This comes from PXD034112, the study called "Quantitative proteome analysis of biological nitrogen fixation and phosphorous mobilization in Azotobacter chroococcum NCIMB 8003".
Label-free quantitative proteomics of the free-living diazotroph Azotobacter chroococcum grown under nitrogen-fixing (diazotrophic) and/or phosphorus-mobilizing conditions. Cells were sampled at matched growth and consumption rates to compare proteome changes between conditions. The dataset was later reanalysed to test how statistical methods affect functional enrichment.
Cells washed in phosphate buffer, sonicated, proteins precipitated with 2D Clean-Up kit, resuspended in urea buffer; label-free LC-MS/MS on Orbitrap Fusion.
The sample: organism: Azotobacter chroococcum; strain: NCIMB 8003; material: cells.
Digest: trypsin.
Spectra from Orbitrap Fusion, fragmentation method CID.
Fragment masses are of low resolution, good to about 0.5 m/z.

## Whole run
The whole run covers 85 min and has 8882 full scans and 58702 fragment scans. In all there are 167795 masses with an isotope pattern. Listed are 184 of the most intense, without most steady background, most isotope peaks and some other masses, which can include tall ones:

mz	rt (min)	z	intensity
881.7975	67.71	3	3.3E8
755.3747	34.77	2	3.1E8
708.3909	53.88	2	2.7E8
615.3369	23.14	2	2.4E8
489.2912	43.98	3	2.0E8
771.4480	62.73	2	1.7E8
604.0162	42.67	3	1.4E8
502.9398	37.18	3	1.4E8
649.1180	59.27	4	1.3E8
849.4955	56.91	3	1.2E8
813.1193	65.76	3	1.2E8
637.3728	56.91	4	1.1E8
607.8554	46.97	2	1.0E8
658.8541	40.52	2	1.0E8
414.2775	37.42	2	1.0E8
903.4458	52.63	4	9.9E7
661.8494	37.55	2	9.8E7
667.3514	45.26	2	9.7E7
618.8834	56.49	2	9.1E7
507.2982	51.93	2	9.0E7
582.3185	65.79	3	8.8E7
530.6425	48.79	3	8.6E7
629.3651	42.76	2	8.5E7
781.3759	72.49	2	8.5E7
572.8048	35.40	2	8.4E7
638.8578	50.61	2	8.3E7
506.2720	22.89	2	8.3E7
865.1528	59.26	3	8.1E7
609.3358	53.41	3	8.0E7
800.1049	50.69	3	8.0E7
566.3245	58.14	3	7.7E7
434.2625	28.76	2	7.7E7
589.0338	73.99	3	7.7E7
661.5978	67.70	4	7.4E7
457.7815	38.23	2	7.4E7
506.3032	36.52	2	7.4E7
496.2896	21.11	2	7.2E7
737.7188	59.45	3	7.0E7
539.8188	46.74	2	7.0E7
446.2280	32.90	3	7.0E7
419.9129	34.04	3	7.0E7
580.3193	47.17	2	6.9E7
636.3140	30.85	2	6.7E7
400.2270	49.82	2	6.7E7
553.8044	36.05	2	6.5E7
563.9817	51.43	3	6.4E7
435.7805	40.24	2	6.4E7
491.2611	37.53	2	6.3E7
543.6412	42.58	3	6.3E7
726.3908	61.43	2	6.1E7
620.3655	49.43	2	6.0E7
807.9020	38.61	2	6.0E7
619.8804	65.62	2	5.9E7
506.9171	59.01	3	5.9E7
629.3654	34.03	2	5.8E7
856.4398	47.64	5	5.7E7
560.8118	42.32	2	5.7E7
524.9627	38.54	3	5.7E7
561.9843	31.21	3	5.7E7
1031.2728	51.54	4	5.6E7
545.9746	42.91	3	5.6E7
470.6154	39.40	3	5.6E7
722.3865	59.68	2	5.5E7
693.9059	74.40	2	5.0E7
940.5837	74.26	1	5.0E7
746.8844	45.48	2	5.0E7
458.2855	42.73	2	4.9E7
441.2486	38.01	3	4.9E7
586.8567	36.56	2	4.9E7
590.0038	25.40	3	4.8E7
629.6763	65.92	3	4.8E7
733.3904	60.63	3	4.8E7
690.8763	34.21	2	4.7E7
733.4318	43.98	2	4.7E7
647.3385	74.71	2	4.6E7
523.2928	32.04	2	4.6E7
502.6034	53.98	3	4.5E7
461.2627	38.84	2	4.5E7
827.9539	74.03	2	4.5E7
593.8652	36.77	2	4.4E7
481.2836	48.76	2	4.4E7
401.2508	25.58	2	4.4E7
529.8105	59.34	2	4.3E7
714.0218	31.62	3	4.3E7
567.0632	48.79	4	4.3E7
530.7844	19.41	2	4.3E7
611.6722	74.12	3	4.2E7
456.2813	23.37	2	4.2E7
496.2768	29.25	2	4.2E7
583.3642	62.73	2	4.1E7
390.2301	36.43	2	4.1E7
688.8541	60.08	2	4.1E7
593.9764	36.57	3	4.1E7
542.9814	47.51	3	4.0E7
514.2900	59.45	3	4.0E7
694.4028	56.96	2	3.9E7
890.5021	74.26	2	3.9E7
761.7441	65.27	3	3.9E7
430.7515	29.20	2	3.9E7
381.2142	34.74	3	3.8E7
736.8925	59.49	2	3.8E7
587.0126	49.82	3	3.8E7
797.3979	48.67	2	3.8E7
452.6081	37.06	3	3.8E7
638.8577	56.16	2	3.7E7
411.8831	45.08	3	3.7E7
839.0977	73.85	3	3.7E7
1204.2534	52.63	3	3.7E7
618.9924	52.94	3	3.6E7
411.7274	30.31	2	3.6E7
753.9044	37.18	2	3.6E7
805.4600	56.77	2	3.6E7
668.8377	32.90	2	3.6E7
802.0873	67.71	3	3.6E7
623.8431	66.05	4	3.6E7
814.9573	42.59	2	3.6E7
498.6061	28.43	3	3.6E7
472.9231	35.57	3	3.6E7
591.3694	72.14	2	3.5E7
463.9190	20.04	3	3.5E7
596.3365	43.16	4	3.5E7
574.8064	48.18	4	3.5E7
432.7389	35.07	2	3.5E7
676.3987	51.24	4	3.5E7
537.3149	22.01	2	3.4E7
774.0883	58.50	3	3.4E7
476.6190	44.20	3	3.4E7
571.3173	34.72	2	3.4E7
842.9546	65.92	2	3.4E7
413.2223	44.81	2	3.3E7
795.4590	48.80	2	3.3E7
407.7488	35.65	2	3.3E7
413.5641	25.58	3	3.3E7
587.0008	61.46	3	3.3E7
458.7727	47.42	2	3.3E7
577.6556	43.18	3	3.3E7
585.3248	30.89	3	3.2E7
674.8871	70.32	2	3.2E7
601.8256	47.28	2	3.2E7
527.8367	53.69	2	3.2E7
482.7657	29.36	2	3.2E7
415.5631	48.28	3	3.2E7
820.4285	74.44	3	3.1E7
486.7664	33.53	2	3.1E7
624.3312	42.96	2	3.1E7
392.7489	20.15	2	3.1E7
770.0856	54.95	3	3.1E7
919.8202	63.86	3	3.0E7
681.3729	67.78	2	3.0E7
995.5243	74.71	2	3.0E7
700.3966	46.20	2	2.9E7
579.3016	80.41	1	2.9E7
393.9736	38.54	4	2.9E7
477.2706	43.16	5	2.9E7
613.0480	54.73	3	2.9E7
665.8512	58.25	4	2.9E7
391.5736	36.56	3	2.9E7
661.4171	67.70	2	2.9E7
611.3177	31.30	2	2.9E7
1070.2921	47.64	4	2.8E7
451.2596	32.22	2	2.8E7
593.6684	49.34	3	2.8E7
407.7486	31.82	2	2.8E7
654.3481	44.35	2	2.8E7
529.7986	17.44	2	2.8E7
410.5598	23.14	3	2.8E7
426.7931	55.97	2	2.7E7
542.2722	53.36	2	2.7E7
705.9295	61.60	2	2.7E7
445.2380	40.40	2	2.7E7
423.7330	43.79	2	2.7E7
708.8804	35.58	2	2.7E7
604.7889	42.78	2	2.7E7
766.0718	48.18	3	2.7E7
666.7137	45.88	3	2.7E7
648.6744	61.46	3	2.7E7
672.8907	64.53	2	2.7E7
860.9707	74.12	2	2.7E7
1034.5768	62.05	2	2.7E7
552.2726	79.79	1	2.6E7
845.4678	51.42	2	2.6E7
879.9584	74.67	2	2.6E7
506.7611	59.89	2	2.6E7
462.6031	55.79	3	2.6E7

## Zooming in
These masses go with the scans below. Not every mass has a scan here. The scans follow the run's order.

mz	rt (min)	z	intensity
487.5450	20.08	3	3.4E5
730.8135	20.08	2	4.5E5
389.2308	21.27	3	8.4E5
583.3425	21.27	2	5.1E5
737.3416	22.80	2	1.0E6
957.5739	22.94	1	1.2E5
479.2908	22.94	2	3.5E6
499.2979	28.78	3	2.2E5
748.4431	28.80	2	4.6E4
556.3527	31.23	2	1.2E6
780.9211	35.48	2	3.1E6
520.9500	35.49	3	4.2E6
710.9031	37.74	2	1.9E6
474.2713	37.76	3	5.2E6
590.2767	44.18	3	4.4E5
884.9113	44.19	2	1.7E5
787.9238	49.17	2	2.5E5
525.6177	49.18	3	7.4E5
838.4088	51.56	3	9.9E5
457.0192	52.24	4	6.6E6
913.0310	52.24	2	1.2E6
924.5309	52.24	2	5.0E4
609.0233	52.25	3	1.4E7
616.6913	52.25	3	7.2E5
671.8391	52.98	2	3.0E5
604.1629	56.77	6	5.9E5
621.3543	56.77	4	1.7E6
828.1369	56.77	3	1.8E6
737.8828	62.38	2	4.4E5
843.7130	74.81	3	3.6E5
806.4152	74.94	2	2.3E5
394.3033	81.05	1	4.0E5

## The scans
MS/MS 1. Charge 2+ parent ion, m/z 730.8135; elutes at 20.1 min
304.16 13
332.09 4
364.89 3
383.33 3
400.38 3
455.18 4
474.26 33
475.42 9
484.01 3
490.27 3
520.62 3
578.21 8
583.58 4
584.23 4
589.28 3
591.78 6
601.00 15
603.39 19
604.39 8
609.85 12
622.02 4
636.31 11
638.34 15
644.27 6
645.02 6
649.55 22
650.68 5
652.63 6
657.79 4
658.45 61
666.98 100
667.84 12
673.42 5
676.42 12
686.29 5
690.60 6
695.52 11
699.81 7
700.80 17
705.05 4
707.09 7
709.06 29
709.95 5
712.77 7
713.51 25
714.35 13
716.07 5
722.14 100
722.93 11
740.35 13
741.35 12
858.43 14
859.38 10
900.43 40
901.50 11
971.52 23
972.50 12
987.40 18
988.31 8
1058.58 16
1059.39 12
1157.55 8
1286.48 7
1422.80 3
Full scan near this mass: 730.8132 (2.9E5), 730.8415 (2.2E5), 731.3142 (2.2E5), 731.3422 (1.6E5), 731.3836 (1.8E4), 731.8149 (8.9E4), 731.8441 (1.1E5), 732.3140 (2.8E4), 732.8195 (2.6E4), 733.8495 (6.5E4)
What it could be:
  AGGGC[+57.0215]SAC[+57.0215]HEGIER	0.99
Peak labels: y2+ at 304.16, y4+ at 474.26, y5+ at 603.39, y6+ at 740.35, y7+ at 900.43, y8+ at 971.52, y9+ at 1058.58, y10++ at 609.85, y11++ at 638.34, y12++ at 666.98, y13++ at 695.52, b6+ at 490.27, b9+ at 858.43, b10+ at 987.40, b12+ at 1157.55, b13+ at 1286.48, y3-NH3+ at 400.38, y10-H2O++ at 601.00, precursor-H2O++ at 722.14, y4+ isotope at 475.42, y5+ isotope at 604.39, y7+ isotope at 901.50, y8+ isotope at 972.50, b10+ isotope at 988.31, y9+ isotope at 1059.39

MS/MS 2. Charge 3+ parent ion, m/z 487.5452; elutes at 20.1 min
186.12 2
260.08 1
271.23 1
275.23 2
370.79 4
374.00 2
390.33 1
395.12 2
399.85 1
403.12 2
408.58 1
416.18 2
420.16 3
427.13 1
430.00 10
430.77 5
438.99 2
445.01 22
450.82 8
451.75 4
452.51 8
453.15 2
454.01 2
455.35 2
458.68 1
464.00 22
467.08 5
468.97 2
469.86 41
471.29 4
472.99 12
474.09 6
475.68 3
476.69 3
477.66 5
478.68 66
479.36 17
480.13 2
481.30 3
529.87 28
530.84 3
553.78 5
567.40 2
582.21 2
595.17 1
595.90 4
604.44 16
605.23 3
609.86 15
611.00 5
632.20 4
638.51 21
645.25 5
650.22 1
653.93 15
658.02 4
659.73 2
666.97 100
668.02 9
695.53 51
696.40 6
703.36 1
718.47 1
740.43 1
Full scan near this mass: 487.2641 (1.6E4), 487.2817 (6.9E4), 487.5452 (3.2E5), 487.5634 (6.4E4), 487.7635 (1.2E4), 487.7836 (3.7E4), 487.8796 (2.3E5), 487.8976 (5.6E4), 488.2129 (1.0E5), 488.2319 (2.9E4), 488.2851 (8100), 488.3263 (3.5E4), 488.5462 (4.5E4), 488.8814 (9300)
Same neutral mass as scan 1, at another charge and at about the same time. Shared peaks include that scan's y10++, y11++, y12++ and y13++.
What it could be:
  AGGGC[+57.0215]SAC[+57.0215]HEGIER	0.99
Peak labels: y7++ at 450.82, y9++ at 529.87, y10++ at 609.86, y11++ at 638.51, y12++ at 666.97, y12+++ at 445.01, y13++ at 695.53, y13+++ at 464.00, b5+ at 403.12, b9++ at 430.00

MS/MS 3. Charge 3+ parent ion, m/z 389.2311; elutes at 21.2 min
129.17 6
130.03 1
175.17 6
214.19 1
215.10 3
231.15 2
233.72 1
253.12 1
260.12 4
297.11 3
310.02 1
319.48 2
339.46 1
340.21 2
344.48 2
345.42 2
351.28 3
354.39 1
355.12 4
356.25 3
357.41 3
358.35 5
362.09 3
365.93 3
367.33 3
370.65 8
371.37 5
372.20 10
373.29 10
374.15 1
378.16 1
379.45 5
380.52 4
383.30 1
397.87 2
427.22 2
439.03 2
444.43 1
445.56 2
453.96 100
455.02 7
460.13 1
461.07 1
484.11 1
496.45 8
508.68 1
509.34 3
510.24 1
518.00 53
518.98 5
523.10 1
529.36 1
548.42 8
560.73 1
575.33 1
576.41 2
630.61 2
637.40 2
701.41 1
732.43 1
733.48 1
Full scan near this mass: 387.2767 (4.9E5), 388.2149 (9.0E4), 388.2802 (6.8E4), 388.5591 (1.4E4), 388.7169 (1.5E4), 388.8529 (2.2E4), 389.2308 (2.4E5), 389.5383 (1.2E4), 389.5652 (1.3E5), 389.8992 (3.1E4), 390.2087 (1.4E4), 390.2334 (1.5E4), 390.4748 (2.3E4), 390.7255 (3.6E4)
What it could be:
  MKLRPLHDR	0.99
Peak labels: y1+ at 175.17, y5+ at 637.40, y7++ at 453.96, y8++ at 518.00, b2+ at 260.12, b8++ at 496.45

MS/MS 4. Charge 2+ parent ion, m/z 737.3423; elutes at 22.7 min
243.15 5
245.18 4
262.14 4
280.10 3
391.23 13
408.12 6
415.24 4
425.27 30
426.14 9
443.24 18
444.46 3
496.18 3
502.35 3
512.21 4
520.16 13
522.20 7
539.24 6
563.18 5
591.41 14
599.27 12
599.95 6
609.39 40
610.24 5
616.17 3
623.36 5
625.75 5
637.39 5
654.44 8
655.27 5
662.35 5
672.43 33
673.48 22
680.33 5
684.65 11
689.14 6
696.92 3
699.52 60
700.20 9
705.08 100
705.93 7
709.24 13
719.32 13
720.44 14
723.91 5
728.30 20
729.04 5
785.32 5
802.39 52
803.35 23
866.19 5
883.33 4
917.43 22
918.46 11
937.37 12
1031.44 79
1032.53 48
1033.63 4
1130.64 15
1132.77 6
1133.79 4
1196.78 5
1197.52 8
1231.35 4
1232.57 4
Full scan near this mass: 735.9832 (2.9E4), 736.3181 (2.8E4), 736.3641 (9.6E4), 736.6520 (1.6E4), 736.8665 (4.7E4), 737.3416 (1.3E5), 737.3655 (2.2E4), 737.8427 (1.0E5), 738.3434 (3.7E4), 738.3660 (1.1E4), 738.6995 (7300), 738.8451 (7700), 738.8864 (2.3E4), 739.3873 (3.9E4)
What it could be:
  GGQTVNDPNAEESR	0.99
Peak labels: y2+ at 262.14, y3+ at 391.23, y4+ at 520.16, y5+ at 591.41, y6+ at 705.08, y7+ at 802.39, y8+ at 917.43, y9+ at 1031.44, y10+ at 1130.64, y12++ at 680.33, y13++ at 709.24, b3+ at 243.15, b5+ at 443.24, b7+ at 672.43, b9+ at 883.33, y2-NH3+ at 245.18, y4-H2O+ at 502.35, y7-NH3+ at 785.32, b5-H2O+ at 425.27, b6-H2O+ at 539.24, b7-H2O+ at 654.44, b10-NH3+ at 937.37, a5+ at 415.24, precursor-H2O++ at 728.30, y6+ isotope at 705.93, y7+ isotope at 803.35, y8+ isotope at 918.46, y9+ isotope at 1032.53

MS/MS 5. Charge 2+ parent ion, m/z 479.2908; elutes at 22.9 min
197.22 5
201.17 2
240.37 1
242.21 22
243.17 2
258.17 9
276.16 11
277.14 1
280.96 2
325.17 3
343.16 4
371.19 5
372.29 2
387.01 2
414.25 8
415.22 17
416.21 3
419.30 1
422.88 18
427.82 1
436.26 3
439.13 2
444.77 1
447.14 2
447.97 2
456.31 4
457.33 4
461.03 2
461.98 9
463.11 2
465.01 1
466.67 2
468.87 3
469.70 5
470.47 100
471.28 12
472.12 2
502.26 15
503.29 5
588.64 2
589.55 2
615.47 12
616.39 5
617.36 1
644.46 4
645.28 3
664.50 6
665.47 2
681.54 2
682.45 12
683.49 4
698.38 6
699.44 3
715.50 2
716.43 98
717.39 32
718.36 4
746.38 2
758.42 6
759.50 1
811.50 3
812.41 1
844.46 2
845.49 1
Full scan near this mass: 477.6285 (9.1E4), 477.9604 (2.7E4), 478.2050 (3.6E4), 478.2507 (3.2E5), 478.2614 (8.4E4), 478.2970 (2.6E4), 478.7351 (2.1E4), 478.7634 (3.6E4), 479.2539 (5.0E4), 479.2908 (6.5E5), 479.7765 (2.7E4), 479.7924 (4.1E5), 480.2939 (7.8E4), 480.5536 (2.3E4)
What it could be:
  IKTLPEEK	0.99
Peak labels: y2+ at 276.16, y4+ at 502.26, y5+ at 615.47, y6+ at 716.43, y7+ at 844.46, y7++ at 422.88, b2+ at 242.21, b3+ at 343.16, b4+ at 456.31, b6+ at 682.45, b7+ at 811.50, y2-H2O+ at 258.17, y6-H2O+ at 698.38, b3-H2O+ at 325.17, b6-H2O+ at 664.50, precursor-H2O++ at 470.47, y4+ isotope at 503.29, y5+ isotope at 616.39, b6+ isotope at 683.49, y6+ isotope at 717.39, b7+ isotope at 812.41, y7+ isotope at 845.49

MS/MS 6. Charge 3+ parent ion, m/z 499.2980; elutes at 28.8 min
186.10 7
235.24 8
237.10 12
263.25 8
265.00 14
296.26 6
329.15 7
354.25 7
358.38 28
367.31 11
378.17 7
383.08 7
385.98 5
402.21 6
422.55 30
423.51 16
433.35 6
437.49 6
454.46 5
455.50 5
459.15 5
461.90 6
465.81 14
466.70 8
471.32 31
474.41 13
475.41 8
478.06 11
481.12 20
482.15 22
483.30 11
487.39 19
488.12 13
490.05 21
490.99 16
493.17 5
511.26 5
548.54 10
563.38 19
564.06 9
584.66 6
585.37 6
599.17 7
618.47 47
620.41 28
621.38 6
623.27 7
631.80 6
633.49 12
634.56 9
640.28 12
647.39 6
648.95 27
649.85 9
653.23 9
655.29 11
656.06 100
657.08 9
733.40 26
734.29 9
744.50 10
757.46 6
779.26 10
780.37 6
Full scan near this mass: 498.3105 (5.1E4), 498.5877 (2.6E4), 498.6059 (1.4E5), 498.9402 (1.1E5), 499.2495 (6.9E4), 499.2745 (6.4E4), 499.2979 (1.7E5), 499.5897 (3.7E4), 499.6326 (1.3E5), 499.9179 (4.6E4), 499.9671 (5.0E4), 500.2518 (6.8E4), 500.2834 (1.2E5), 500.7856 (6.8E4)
What it could be:
  GKANPGQVNELLKK	0.99
Peak labels: y6+ at 744.50, y7++ at 422.55, y10++ at 563.38, y11++ at 620.41, y12++ at 656.06, b7+ at 653.23, b4-NH3+ at 354.25

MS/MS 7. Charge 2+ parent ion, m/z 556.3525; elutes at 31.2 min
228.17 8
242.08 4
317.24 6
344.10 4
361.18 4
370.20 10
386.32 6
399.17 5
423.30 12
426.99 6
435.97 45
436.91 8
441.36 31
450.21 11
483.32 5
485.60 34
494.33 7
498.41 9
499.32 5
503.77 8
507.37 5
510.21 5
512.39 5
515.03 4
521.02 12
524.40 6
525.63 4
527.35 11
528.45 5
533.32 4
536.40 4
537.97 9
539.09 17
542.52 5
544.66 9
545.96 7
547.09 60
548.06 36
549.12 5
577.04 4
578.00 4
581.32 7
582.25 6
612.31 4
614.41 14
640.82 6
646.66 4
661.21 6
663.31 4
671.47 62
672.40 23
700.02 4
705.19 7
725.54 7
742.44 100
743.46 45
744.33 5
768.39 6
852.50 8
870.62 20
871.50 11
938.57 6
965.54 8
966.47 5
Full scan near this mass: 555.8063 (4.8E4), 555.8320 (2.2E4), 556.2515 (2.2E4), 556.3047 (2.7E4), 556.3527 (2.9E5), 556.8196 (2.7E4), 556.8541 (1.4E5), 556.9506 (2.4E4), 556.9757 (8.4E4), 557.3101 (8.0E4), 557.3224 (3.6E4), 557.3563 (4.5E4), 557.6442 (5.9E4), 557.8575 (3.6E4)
What it could be:
  AAVKAGSPLGLK	0.99
Peak labels: y3+ at 317.24, y5+ at 527.35, y6+ at 614.41, y7+ at 671.47, y8+ at 742.44, y9+ at 870.62, y9++ at 435.97, y10++ at 485.60, y11++ at 521.02, b4+ at 370.20, b5+ at 441.36, b6+ at 498.41, b10+ at 852.50, b11+ at 965.54, b5-H2O+ at 423.30, precursor-H2O++ at 547.09, y5+ isotope at 528.45, y7+ isotope at 672.40, y8+ isotope at 743.46, y9+ isotope at 871.50, b11+ isotope at 966.47

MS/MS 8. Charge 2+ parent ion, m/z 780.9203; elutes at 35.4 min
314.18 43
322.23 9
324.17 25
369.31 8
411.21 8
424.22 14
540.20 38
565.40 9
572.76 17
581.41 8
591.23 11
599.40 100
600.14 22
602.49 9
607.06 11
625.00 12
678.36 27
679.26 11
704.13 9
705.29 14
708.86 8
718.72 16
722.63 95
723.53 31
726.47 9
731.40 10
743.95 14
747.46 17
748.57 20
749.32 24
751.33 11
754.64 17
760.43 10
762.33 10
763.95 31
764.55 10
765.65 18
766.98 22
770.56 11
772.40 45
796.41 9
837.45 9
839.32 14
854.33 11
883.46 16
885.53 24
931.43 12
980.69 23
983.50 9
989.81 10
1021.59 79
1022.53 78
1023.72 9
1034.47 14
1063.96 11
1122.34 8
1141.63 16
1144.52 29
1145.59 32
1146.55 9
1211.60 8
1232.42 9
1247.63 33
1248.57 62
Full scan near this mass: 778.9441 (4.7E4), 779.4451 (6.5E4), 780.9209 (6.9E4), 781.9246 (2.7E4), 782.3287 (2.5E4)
What it could be:
  RHELAASAGQPEPVV	0.90
Peak labels: y3+ at 314.18, y5+ at 540.20, y8+ at 796.41, y9+ at 883.46, b6+ at 678.36, b10+ at 1021.59, b12+ at 1247.63, b14++ at 722.63, b7-H2O+ at 747.46, precursor-H2O++ at 772.40, b6+ isotope at 679.26

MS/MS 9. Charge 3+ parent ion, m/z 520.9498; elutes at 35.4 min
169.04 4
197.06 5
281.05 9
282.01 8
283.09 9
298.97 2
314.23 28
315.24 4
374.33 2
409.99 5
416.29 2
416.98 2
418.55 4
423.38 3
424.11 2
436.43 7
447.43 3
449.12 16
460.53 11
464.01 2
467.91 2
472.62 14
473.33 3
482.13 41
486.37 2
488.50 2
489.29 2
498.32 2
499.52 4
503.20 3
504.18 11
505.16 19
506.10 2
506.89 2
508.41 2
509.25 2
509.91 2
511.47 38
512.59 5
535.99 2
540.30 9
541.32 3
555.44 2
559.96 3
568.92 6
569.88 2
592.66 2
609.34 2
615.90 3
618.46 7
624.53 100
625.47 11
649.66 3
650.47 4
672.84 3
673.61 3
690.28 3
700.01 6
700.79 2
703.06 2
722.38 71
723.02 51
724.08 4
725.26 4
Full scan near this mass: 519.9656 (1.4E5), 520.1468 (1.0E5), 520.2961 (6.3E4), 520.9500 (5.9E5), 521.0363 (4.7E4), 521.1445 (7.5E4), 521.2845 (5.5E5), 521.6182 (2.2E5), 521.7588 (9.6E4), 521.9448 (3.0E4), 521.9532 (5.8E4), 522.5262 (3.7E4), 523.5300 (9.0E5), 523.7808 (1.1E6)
The same neutral mass as scan 8, at another charge and at about the same time. Shared peaks include that scan's b14++, y3+ and y5+.
What it could be:
  RHELAASAGQPEPVV	0.99
Peak labels: y3+ at 314.23, y5+ at 540.30, b9++ at 447.43, b10++ at 511.47, b11++ at 559.96, b12++ at 624.53, b13++ at 672.84, b13+++ at 449.12, b14++ at 722.38, b14+++ at 482.13, y5+ isotope at 541.32

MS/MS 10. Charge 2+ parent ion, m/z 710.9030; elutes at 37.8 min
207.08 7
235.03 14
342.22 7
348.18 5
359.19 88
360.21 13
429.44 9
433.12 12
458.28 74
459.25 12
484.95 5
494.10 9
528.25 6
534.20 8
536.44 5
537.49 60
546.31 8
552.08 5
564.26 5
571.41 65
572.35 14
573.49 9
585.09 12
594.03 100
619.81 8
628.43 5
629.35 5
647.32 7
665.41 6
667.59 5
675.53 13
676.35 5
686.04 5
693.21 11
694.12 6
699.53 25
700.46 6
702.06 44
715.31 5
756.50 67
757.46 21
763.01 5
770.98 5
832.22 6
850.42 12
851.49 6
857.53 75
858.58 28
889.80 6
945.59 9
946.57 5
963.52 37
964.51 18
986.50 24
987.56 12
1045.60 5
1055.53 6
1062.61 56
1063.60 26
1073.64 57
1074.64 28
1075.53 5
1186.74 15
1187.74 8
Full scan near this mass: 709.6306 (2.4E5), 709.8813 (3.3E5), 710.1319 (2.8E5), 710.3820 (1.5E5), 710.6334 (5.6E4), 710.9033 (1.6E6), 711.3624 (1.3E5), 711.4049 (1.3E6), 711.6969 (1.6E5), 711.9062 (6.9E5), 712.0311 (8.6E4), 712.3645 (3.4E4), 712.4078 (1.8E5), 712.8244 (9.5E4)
What it could be:
  AYISETGKIVPSR	0.99
Peak labels: y3+ at 359.19, y4+ at 458.28, y5+ at 571.41, y6+ at 699.53, y7+ at 756.50, y8+ at 857.53, y8++ at 429.44, y9+ at 986.50, y9++ at 494.10, y10+ at 1073.64, y10++ at 537.49, y11+ at 1186.74, y11++ at 594.03, y12++ at 675.53, b2+ at 235.03, b3+ at 348.18, b5+ at 564.26, b6+ at 665.41, b8+ at 850.42, b9+ at 963.52, b10+ at 1062.61, y3-NH3+ at 342.22, y10-H2O+ at 1055.53, y11-H2O++ at 585.09, b5-H2O+ at 546.31, b6-H2O+ at 647.32, b9-H2O+ at 945.59, b10-NH3+ at 1045.60, a2+ at 207.08, precursor-H2O++ at 702.06, y3+ isotope at 360.21, y4+ isotope at 459.25, y5+ isotope at 572.35, y6+ isotope at 700.46, y7+ isotope at 757.46, b8+ isotope at 851.49, y8+ isotope at 858.58, b9+ isotope at 964.51, y9+ isotope at 987.56, b10+ isotope at 1063.60, y10+ isotope at 1074.64, y11+ isotope at 1187.74

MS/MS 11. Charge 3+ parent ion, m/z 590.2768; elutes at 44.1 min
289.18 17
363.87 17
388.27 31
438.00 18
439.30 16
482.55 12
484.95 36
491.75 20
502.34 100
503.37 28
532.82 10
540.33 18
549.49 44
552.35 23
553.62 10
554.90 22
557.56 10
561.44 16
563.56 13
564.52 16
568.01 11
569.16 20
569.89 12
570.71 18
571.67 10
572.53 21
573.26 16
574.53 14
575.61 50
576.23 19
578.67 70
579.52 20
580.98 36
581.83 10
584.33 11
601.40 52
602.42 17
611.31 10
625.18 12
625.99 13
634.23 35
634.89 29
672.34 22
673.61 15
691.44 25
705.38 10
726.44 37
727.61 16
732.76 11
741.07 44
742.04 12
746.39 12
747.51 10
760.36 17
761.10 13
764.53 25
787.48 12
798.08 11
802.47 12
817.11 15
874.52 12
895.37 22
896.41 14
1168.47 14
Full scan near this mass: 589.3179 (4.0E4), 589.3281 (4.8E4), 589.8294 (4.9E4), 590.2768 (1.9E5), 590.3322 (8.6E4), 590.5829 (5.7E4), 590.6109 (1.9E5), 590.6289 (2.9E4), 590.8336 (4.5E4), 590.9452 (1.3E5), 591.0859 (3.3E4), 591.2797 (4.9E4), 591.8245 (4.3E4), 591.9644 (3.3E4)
What it could be:
  RFDDETMSDAVNVNR	0.99
Peak labels: y2+ at 289.18, y3+ at 388.27, y4+ at 502.34, y5+ at 601.40, y6+ at 672.34, y7+ at 787.48, y8+ at 874.52, y8++ at 438.00, b7+ at 895.37, b8++ at 491.75, b9++ at 549.49, b10+ at 1168.47, b11++ at 634.23, b12++ at 691.44, b13++ at 741.07, b6-H2O+ at 746.39, b7-H2O++ at 439.30, b9-H2O++ at 540.33, b14++ or y14-H2O++ at 798.08, y5+ isotope at 602.42, b7+ isotope at 896.41

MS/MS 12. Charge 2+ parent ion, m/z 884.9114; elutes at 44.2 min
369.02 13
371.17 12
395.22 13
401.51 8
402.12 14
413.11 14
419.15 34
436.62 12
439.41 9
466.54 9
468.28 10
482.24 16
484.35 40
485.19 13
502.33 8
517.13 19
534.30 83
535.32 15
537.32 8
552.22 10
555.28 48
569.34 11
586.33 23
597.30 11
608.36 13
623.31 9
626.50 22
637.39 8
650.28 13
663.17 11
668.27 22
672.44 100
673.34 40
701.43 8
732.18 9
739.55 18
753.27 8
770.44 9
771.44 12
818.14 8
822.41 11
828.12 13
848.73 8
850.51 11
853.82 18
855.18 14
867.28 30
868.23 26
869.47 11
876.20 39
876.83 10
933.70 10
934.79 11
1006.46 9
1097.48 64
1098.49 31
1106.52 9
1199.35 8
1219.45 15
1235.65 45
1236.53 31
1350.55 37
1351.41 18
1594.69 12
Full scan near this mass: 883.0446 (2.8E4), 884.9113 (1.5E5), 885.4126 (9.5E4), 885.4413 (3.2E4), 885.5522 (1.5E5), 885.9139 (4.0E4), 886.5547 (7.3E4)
What it could be:
  RFDDETMSDAVNVNR	0.90
Peak labels: y4+ at 502.33, y6+ at 672.44, y10+ at 1106.52, y11+ at 1235.65, y12+ at 1350.55, b3+ at 419.15, b4+ at 534.30, b9+ at 1097.48, b14+ at 1594.69, y3-NH3+ at 371.17, y4-H2O+ at 484.35, y7-NH3+ at 770.44, precursor-H2O++ at 876.20, y4-H2O+ isotope at 485.19, b4+ isotope at 535.32, y6+ isotope at 673.34, b9+ isotope at 1098.49, y11+ isotope at 1236.53, y12+ isotope at 1351.41

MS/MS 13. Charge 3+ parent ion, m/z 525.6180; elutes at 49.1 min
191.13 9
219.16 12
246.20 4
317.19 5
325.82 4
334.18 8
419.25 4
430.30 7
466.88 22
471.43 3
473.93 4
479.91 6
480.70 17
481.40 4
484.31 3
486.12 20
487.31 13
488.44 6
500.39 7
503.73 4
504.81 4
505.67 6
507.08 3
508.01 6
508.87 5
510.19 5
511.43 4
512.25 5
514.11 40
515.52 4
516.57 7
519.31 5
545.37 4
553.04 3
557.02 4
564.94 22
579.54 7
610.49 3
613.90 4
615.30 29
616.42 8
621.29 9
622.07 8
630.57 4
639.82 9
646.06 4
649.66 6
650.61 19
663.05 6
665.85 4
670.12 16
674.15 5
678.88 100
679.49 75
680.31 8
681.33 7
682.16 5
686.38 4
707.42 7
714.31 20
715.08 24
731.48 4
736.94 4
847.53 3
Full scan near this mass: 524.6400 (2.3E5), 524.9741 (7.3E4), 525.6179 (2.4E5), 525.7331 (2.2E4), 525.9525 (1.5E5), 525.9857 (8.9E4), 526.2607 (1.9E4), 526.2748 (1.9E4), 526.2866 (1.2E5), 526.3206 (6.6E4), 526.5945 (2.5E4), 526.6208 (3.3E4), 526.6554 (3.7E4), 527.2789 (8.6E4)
What it could be:
  FADLERDLSGPVQK	0.99
Peak labels: y4+ at 471.43, y6+ at 615.30, y9++ at 500.39, y10++ at 564.94, y11++ at 621.29, y12++ at 678.88, b2+ at 219.16, b3+ at 334.18, b7+ at 847.53, b8++ at 480.70, b13++ at 715.08, y12-H2O++ at 670.12, a2+ at 191.13, b6-H2O+ or y13++ at 714.31, y6+ isotope at 616.42

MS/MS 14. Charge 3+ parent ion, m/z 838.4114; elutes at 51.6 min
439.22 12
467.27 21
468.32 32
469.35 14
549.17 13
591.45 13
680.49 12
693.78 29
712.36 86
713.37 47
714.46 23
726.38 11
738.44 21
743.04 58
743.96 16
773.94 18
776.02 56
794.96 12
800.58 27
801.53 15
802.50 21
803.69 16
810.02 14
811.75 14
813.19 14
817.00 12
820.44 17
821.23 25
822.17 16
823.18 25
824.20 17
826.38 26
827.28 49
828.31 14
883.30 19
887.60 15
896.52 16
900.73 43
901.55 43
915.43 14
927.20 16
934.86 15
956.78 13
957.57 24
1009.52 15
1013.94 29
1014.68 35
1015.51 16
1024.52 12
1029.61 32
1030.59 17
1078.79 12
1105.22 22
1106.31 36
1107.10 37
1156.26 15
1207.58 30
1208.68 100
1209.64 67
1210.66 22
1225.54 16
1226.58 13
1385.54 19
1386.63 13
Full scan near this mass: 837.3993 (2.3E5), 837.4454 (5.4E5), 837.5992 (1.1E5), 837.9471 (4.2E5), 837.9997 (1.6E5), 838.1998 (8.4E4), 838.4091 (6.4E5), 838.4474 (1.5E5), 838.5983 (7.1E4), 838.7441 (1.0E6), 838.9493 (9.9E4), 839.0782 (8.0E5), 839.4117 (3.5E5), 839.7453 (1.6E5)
What it could be:
  STLGKNISIDVC[+57.0215]SEC[+57.0215]HPFYTGK	0.35
  STLGKNLSIDVC[+57.0215]SEC[+57.0215]HPFYTGK	0.35
  STIGKNISLDVC[+57.0215]SEC[+57.0215]HPFYTGK	0.10
  STLGKNLSLDVC[+57.0215]SEC[+57.0215]HPFYTGK	0.10
Peak labels for the first candidate: y4+ at 468.32, y6+ at 712.36, y8+ at 1009.52, y10+ at 1225.54, y11+ at 1385.54, y11++ at 693.78, y12++ at 743.04, y13++ at 800.58, y15++ at 900.73, y17++ at 1013.94, y19++ at 1106.31, y20+++ at 776.02, b10+ at 1029.61, b19++ at 1105.22, y10-H2O+ at 1207.58, b9-H2O+ at 896.52, y6+ isotope at 713.37, b10+ isotope at 1030.59, y10+ isotope at 1226.58, y11+ isotope at 1386.63

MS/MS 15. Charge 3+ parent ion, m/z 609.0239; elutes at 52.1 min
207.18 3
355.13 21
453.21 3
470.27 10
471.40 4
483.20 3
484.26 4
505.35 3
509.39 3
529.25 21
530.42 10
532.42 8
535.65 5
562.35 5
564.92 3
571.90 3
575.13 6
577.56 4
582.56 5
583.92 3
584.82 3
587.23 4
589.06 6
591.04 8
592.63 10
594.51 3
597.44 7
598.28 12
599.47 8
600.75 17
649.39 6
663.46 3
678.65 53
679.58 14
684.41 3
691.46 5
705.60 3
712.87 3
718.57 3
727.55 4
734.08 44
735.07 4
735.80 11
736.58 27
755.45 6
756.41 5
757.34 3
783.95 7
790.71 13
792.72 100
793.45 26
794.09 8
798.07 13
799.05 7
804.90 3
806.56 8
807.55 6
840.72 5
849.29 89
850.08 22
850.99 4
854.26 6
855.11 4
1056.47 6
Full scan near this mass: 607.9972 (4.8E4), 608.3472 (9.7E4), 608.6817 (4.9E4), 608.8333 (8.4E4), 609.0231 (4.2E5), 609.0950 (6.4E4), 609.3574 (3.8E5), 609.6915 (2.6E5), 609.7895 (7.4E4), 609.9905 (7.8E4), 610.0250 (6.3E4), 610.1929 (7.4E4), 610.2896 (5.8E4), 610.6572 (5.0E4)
What it could be:
  KLLDEGRAGENIGALLR	0.99
Peak labels: y5+ at 529.25, y13++ at 678.65, y14++ at 735.80, y15++ at 792.72, y16++ at 849.29, b3+ at 355.13, b4+ at 470.27, b11++ at 592.63, b14++ at 712.87, b4-NH3+ at 453.21, b4+ isotope at 471.40, y5+ isotope at 530.42

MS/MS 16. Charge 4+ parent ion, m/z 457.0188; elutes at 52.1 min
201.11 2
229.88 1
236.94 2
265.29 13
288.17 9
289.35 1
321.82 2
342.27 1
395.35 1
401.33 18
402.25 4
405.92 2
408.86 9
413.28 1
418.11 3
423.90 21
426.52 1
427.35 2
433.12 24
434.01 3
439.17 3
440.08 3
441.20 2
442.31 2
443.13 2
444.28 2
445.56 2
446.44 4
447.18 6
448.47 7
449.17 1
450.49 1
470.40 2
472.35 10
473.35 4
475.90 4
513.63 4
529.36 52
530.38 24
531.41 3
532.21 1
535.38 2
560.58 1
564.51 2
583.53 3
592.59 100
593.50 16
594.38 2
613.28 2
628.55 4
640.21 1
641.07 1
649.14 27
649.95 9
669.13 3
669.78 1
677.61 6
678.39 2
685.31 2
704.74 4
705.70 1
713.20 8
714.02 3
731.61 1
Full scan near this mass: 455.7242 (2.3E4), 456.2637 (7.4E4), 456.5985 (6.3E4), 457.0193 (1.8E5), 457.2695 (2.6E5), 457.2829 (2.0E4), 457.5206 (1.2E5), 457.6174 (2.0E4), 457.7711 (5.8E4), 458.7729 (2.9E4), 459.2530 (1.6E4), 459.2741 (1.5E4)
What it could be:
  KLLDEGRAGENIGALLR	0.99
Peak labels: y2+ at 288.17, y3+ at 401.33, y4+ at 472.35, y5+ at 529.36, y5++ at 265.29, b11++ at 592.59, b12++ at 649.14, b13++ at 677.61, b12+++ or b8-H2O++ at 433.12, y3+ isotope at 402.25, y5+ isotope at 530.38

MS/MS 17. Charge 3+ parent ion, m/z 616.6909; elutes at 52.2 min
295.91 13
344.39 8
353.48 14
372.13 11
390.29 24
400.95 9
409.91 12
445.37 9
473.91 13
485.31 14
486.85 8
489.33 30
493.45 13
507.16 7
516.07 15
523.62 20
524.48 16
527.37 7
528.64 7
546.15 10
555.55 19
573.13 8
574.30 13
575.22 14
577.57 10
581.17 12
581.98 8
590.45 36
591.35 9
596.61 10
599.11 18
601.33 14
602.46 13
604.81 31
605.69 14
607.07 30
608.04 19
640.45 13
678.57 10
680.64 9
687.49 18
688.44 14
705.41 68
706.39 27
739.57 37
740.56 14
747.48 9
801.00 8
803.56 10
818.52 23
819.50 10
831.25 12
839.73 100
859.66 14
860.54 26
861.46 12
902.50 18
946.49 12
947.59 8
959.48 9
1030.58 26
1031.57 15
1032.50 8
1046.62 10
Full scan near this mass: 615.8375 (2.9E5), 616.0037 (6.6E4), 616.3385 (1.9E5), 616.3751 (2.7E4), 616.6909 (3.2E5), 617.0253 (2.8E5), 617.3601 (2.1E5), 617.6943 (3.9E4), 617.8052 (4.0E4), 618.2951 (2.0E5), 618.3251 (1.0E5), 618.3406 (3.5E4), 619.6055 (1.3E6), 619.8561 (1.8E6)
What it could be:
  AVAERIVYGALDTVKSR	0.99
Peak labels: y3+ at 390.29, y4+ at 489.33, y5+ at 590.45, y5++ at 295.91, y6+ at 705.41, y7+ at 818.52, y7++ at 409.91, y8++ at 445.37, y9+ at 946.49, y9++ at 473.91, y10++ at 555.55, y11++ at 604.81, y15++ at 839.73, b5+ at 527.37, b6+ at 640.45, b8+ at 902.50, b9+ at 959.48, b10+ at 1030.58, b10++ at 516.07, b13++ at 680.64, y13++ or b7+ at 739.57, y5+ isotope at 591.35, y6+ isotope at 706.39, y7+ isotope at 819.50, y9+ isotope at 947.59, b10+ isotope at 1031.57

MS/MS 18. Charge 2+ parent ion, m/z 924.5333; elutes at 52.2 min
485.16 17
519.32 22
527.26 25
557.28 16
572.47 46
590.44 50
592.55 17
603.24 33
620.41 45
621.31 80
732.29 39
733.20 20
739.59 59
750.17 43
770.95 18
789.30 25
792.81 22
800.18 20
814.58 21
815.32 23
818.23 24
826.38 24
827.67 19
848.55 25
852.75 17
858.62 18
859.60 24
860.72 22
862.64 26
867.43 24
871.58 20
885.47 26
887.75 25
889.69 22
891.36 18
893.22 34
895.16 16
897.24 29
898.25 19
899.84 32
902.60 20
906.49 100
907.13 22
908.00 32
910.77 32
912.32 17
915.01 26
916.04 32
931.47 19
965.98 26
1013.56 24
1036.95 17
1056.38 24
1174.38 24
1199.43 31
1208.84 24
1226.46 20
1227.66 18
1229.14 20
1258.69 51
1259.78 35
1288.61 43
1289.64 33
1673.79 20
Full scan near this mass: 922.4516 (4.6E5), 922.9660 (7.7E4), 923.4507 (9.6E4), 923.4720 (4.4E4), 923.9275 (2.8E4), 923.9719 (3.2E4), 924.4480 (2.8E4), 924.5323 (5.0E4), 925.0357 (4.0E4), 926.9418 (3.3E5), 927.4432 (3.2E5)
Same neutral mass as scan 17, at another charge and at about the same time. The peaks in common include scan 17's b5+, b8+ and y5+.
What it could be:
  AVAERIVYGALDTVKSR	0.99
Peak labels: y5+ at 590.44, y8+ at 889.69, y11+ at 1208.84, b5+ at 527.26, b8+ at 902.60, b12+ at 1258.69, b16+ at 1673.79, y8-H2O+ at 871.58, b8-NH3+ at 885.47, b10-NH3+ at 1013.56, b11++ or y5-H2O+ at 572.47, b7+ or y13++ at 739.59, b12+ isotope at 1259.78

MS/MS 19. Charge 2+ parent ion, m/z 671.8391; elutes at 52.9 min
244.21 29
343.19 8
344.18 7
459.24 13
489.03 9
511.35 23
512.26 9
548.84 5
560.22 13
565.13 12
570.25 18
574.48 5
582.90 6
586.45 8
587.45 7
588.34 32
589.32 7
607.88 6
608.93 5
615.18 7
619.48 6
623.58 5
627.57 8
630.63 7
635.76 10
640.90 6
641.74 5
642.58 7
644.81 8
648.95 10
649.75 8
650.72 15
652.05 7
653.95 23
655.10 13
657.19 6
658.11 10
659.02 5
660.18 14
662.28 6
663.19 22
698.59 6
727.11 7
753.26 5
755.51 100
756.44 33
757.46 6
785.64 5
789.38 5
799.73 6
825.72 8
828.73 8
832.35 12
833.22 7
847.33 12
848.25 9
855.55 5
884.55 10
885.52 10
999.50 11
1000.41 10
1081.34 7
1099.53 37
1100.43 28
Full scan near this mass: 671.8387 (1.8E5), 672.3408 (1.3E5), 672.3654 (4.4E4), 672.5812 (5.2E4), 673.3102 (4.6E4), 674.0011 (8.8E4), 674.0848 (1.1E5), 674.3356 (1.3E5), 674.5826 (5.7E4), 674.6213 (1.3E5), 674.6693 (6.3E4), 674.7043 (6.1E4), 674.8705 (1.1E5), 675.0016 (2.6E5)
What it could be:
  VDEDQ[+0.9840]PFPAVPK	0.99
Peak labels: y2+ at 244.21, y3+ at 343.19, y5+ at 511.35, y7+ at 755.51, y8+ at 884.55, y9+ at 999.50, b3+ at 344.18, b4+ at 459.24, b5+ at 588.34, b7+ at 832.35, b10+ at 1099.53, b5-H2O+ at 570.25, a5+ at 560.22, precursor-H2O++ at 663.19, y5+ isotope at 512.26, b5+ isotope at 589.32, y7+ isotope at 756.44, b7+ isotope at 833.22, b10+ isotope at 1100.43

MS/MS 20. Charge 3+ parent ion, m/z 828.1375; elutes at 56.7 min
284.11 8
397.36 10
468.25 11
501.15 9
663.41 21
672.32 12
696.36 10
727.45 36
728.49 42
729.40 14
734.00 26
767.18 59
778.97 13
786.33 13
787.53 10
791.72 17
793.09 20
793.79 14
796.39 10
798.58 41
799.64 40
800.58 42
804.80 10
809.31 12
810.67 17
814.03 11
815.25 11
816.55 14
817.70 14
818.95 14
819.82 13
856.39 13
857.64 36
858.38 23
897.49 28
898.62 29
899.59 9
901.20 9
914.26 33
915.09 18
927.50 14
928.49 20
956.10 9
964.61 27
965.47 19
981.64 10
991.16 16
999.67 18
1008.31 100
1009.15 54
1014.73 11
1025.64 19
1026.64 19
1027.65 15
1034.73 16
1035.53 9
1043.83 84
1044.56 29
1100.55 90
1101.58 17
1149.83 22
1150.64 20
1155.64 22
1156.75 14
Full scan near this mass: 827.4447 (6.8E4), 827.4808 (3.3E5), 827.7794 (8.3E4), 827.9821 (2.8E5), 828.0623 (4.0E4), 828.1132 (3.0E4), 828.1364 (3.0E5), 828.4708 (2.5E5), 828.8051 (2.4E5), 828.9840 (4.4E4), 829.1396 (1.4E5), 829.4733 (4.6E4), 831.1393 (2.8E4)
What it could be:
  ALVLASTLDQATGKVLDNNKSPAR	0.99
Peak labels: y6+ at 672.32, y7+ at 786.33, y9+ at 1014.73, y16++ at 857.64, y17++ at 914.26, y18++ at 964.61, y19++ at 1008.31, y20++ at 1043.83, y21++ at 1100.55, y21+++ at 734.00, y22++ at 1149.83, y22+++ at 767.18, b3+ at 284.11, b4+ at 397.36, b5+ at 468.25

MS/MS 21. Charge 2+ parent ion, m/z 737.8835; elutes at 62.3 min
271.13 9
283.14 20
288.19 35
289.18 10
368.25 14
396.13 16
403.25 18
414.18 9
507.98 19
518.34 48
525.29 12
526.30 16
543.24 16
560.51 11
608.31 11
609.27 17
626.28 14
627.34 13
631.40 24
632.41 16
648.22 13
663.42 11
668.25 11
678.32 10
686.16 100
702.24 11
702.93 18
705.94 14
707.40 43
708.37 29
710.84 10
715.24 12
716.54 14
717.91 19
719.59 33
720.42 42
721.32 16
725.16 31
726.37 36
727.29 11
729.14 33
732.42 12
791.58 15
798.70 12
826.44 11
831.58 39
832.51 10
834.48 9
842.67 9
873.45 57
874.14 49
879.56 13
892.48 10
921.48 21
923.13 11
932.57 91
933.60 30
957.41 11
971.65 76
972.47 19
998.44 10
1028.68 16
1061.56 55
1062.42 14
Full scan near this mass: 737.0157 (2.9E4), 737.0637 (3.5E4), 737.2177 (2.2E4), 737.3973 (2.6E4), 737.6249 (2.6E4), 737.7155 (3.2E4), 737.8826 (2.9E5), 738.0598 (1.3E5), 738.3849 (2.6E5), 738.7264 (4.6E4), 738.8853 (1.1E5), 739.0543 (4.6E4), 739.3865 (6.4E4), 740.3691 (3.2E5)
What it could be:
  EGNLETVTLDDLR	0.99
Peak labels: y2+ at 288.19, y3+ at 403.25, y4+ at 518.34, y5+ at 631.40, y6+ at 732.42, y7+ at 831.58, y8+ at 932.57, y9+ at 1061.56, b4+ at 414.18, b5+ at 543.24, b3-H2O+ at 283.14, b5-H2O+ at 525.29, b5-NH3+ at 526.30, b6-H2O+ at 626.28, b7-NH3+ at 726.37, b8-H2O+ at 826.44, precursor-H2O++ at 729.14, b7-NH3+ isotope at 727.29, y7+ isotope at 832.51, y8+ isotope at 933.60, y9+ isotope at 1062.42

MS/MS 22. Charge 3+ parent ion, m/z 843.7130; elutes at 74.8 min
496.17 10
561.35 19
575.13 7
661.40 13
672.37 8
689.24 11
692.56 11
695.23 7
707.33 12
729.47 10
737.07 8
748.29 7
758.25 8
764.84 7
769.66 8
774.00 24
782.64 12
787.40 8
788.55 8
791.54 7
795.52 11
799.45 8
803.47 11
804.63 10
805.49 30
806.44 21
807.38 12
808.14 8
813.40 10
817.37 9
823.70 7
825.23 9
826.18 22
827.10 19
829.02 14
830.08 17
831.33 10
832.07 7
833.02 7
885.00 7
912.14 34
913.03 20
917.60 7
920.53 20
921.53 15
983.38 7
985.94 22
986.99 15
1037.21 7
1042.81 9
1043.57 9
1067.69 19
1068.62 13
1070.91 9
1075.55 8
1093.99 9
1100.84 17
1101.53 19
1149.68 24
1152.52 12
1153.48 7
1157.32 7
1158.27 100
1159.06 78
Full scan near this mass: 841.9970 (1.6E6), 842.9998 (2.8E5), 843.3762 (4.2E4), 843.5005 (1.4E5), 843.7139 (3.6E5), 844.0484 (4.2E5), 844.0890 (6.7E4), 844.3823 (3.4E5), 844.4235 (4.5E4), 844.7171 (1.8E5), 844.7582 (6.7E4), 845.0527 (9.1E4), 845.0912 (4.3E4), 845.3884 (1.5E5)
What it could be:
  DVDDDFFEYGKMFDGSSIAGWK	0.99
Peak labels: y6+ at 661.40, y8+ at 805.49, y9+ at 920.53, y10+ at 1067.69, y13++ at 692.56, y14++ at 774.00, y16++ at 912.14, y19++ at 1100.84, y20++ at 1158.27, b6+ at 707.33, b8+ at 983.38, y10+ isotope at 1068.62

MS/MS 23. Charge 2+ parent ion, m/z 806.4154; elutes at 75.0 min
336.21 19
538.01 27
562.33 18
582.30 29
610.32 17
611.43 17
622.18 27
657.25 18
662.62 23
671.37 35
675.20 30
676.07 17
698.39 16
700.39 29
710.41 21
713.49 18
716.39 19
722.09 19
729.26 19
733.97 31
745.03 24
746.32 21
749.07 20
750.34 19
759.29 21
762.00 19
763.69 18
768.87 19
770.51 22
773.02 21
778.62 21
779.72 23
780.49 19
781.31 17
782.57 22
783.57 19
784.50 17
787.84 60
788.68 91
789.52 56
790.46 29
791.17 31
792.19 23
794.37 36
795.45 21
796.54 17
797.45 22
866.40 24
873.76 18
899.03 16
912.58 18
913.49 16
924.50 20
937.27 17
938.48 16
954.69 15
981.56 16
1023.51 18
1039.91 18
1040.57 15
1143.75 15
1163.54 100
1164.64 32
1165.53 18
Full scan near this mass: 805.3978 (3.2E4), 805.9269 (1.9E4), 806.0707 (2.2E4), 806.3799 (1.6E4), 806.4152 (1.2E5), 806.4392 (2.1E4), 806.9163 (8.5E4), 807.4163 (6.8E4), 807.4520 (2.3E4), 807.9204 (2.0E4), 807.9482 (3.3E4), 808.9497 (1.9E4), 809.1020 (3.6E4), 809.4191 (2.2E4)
What it could be:
  MGFLPEAMLNYLGR	0.30
  anything else	0.70
Peak labels: y5+ at 622.18, y7+ at 866.40, y8+ at 937.27, y10+ at 1163.54, y10++ at 582.30, b3+ at 336.21, b6+ at 675.20, b7+ at 746.32, b6-H2O+ at 657.25, precursor-H2O++ at 797.45, b6+ isotope at 676.07, y10+ isotope at 1164.64

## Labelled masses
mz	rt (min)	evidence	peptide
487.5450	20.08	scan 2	AGGGC[+57.0215]SAC[+57.0215]HEGIER
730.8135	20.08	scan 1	AGGGC[+57.0215]SAC[+57.0215]HEGIER
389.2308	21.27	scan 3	MKLRPLHDR
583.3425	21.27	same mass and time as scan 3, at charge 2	MKLRPLHDR
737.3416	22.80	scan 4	GGQTVNDPNAEESR
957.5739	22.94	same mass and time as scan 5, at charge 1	IKTLPEEK
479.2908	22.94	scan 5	IKTLPEEK
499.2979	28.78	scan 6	GKANPGQVNELLKK
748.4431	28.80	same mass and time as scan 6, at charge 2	GKANPGQVNELLKK
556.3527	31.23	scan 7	AAVKAGSPLGLK
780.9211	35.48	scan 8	RHELAASAGQPEPVV
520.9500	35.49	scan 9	RHELAASAGQPEPVV
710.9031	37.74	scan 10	AYISETGKIVPSR
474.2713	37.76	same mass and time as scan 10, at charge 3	AYISETGKIVPSR
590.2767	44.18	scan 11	RFDDETMSDAVNVNR
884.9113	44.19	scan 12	RFDDETMSDAVNVNR
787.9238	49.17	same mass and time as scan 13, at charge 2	FADLERDLSGPVQK
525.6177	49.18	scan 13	FADLERDLSGPVQK
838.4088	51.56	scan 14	STLGKNISIDVC[+57.0215]SEC[+57.0215]HPFYTGK (I or L uncertain)
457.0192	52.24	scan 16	KLLDEGRAGENIGALLR
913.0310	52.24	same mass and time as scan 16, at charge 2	KLLDEGRAGENIGALLR
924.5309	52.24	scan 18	AVAERIVYGALDTVKSR
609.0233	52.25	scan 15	KLLDEGRAGENIGALLR
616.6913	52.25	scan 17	AVAERIVYGALDTVKSR
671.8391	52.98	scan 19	VDEDQ[+0.9840]PFPAVPK
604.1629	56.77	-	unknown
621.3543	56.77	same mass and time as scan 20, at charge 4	ALVLASTLDQATGKVLDNNKSPAR
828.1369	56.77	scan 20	ALVLASTLDQATGKVLDNNKSPAR
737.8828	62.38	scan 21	EGNLETVTLDDLR
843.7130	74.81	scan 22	DVDDDFFEYGKMFDGSSIAGWK
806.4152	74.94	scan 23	MGFLPEAMLNYLGR (only a guess)
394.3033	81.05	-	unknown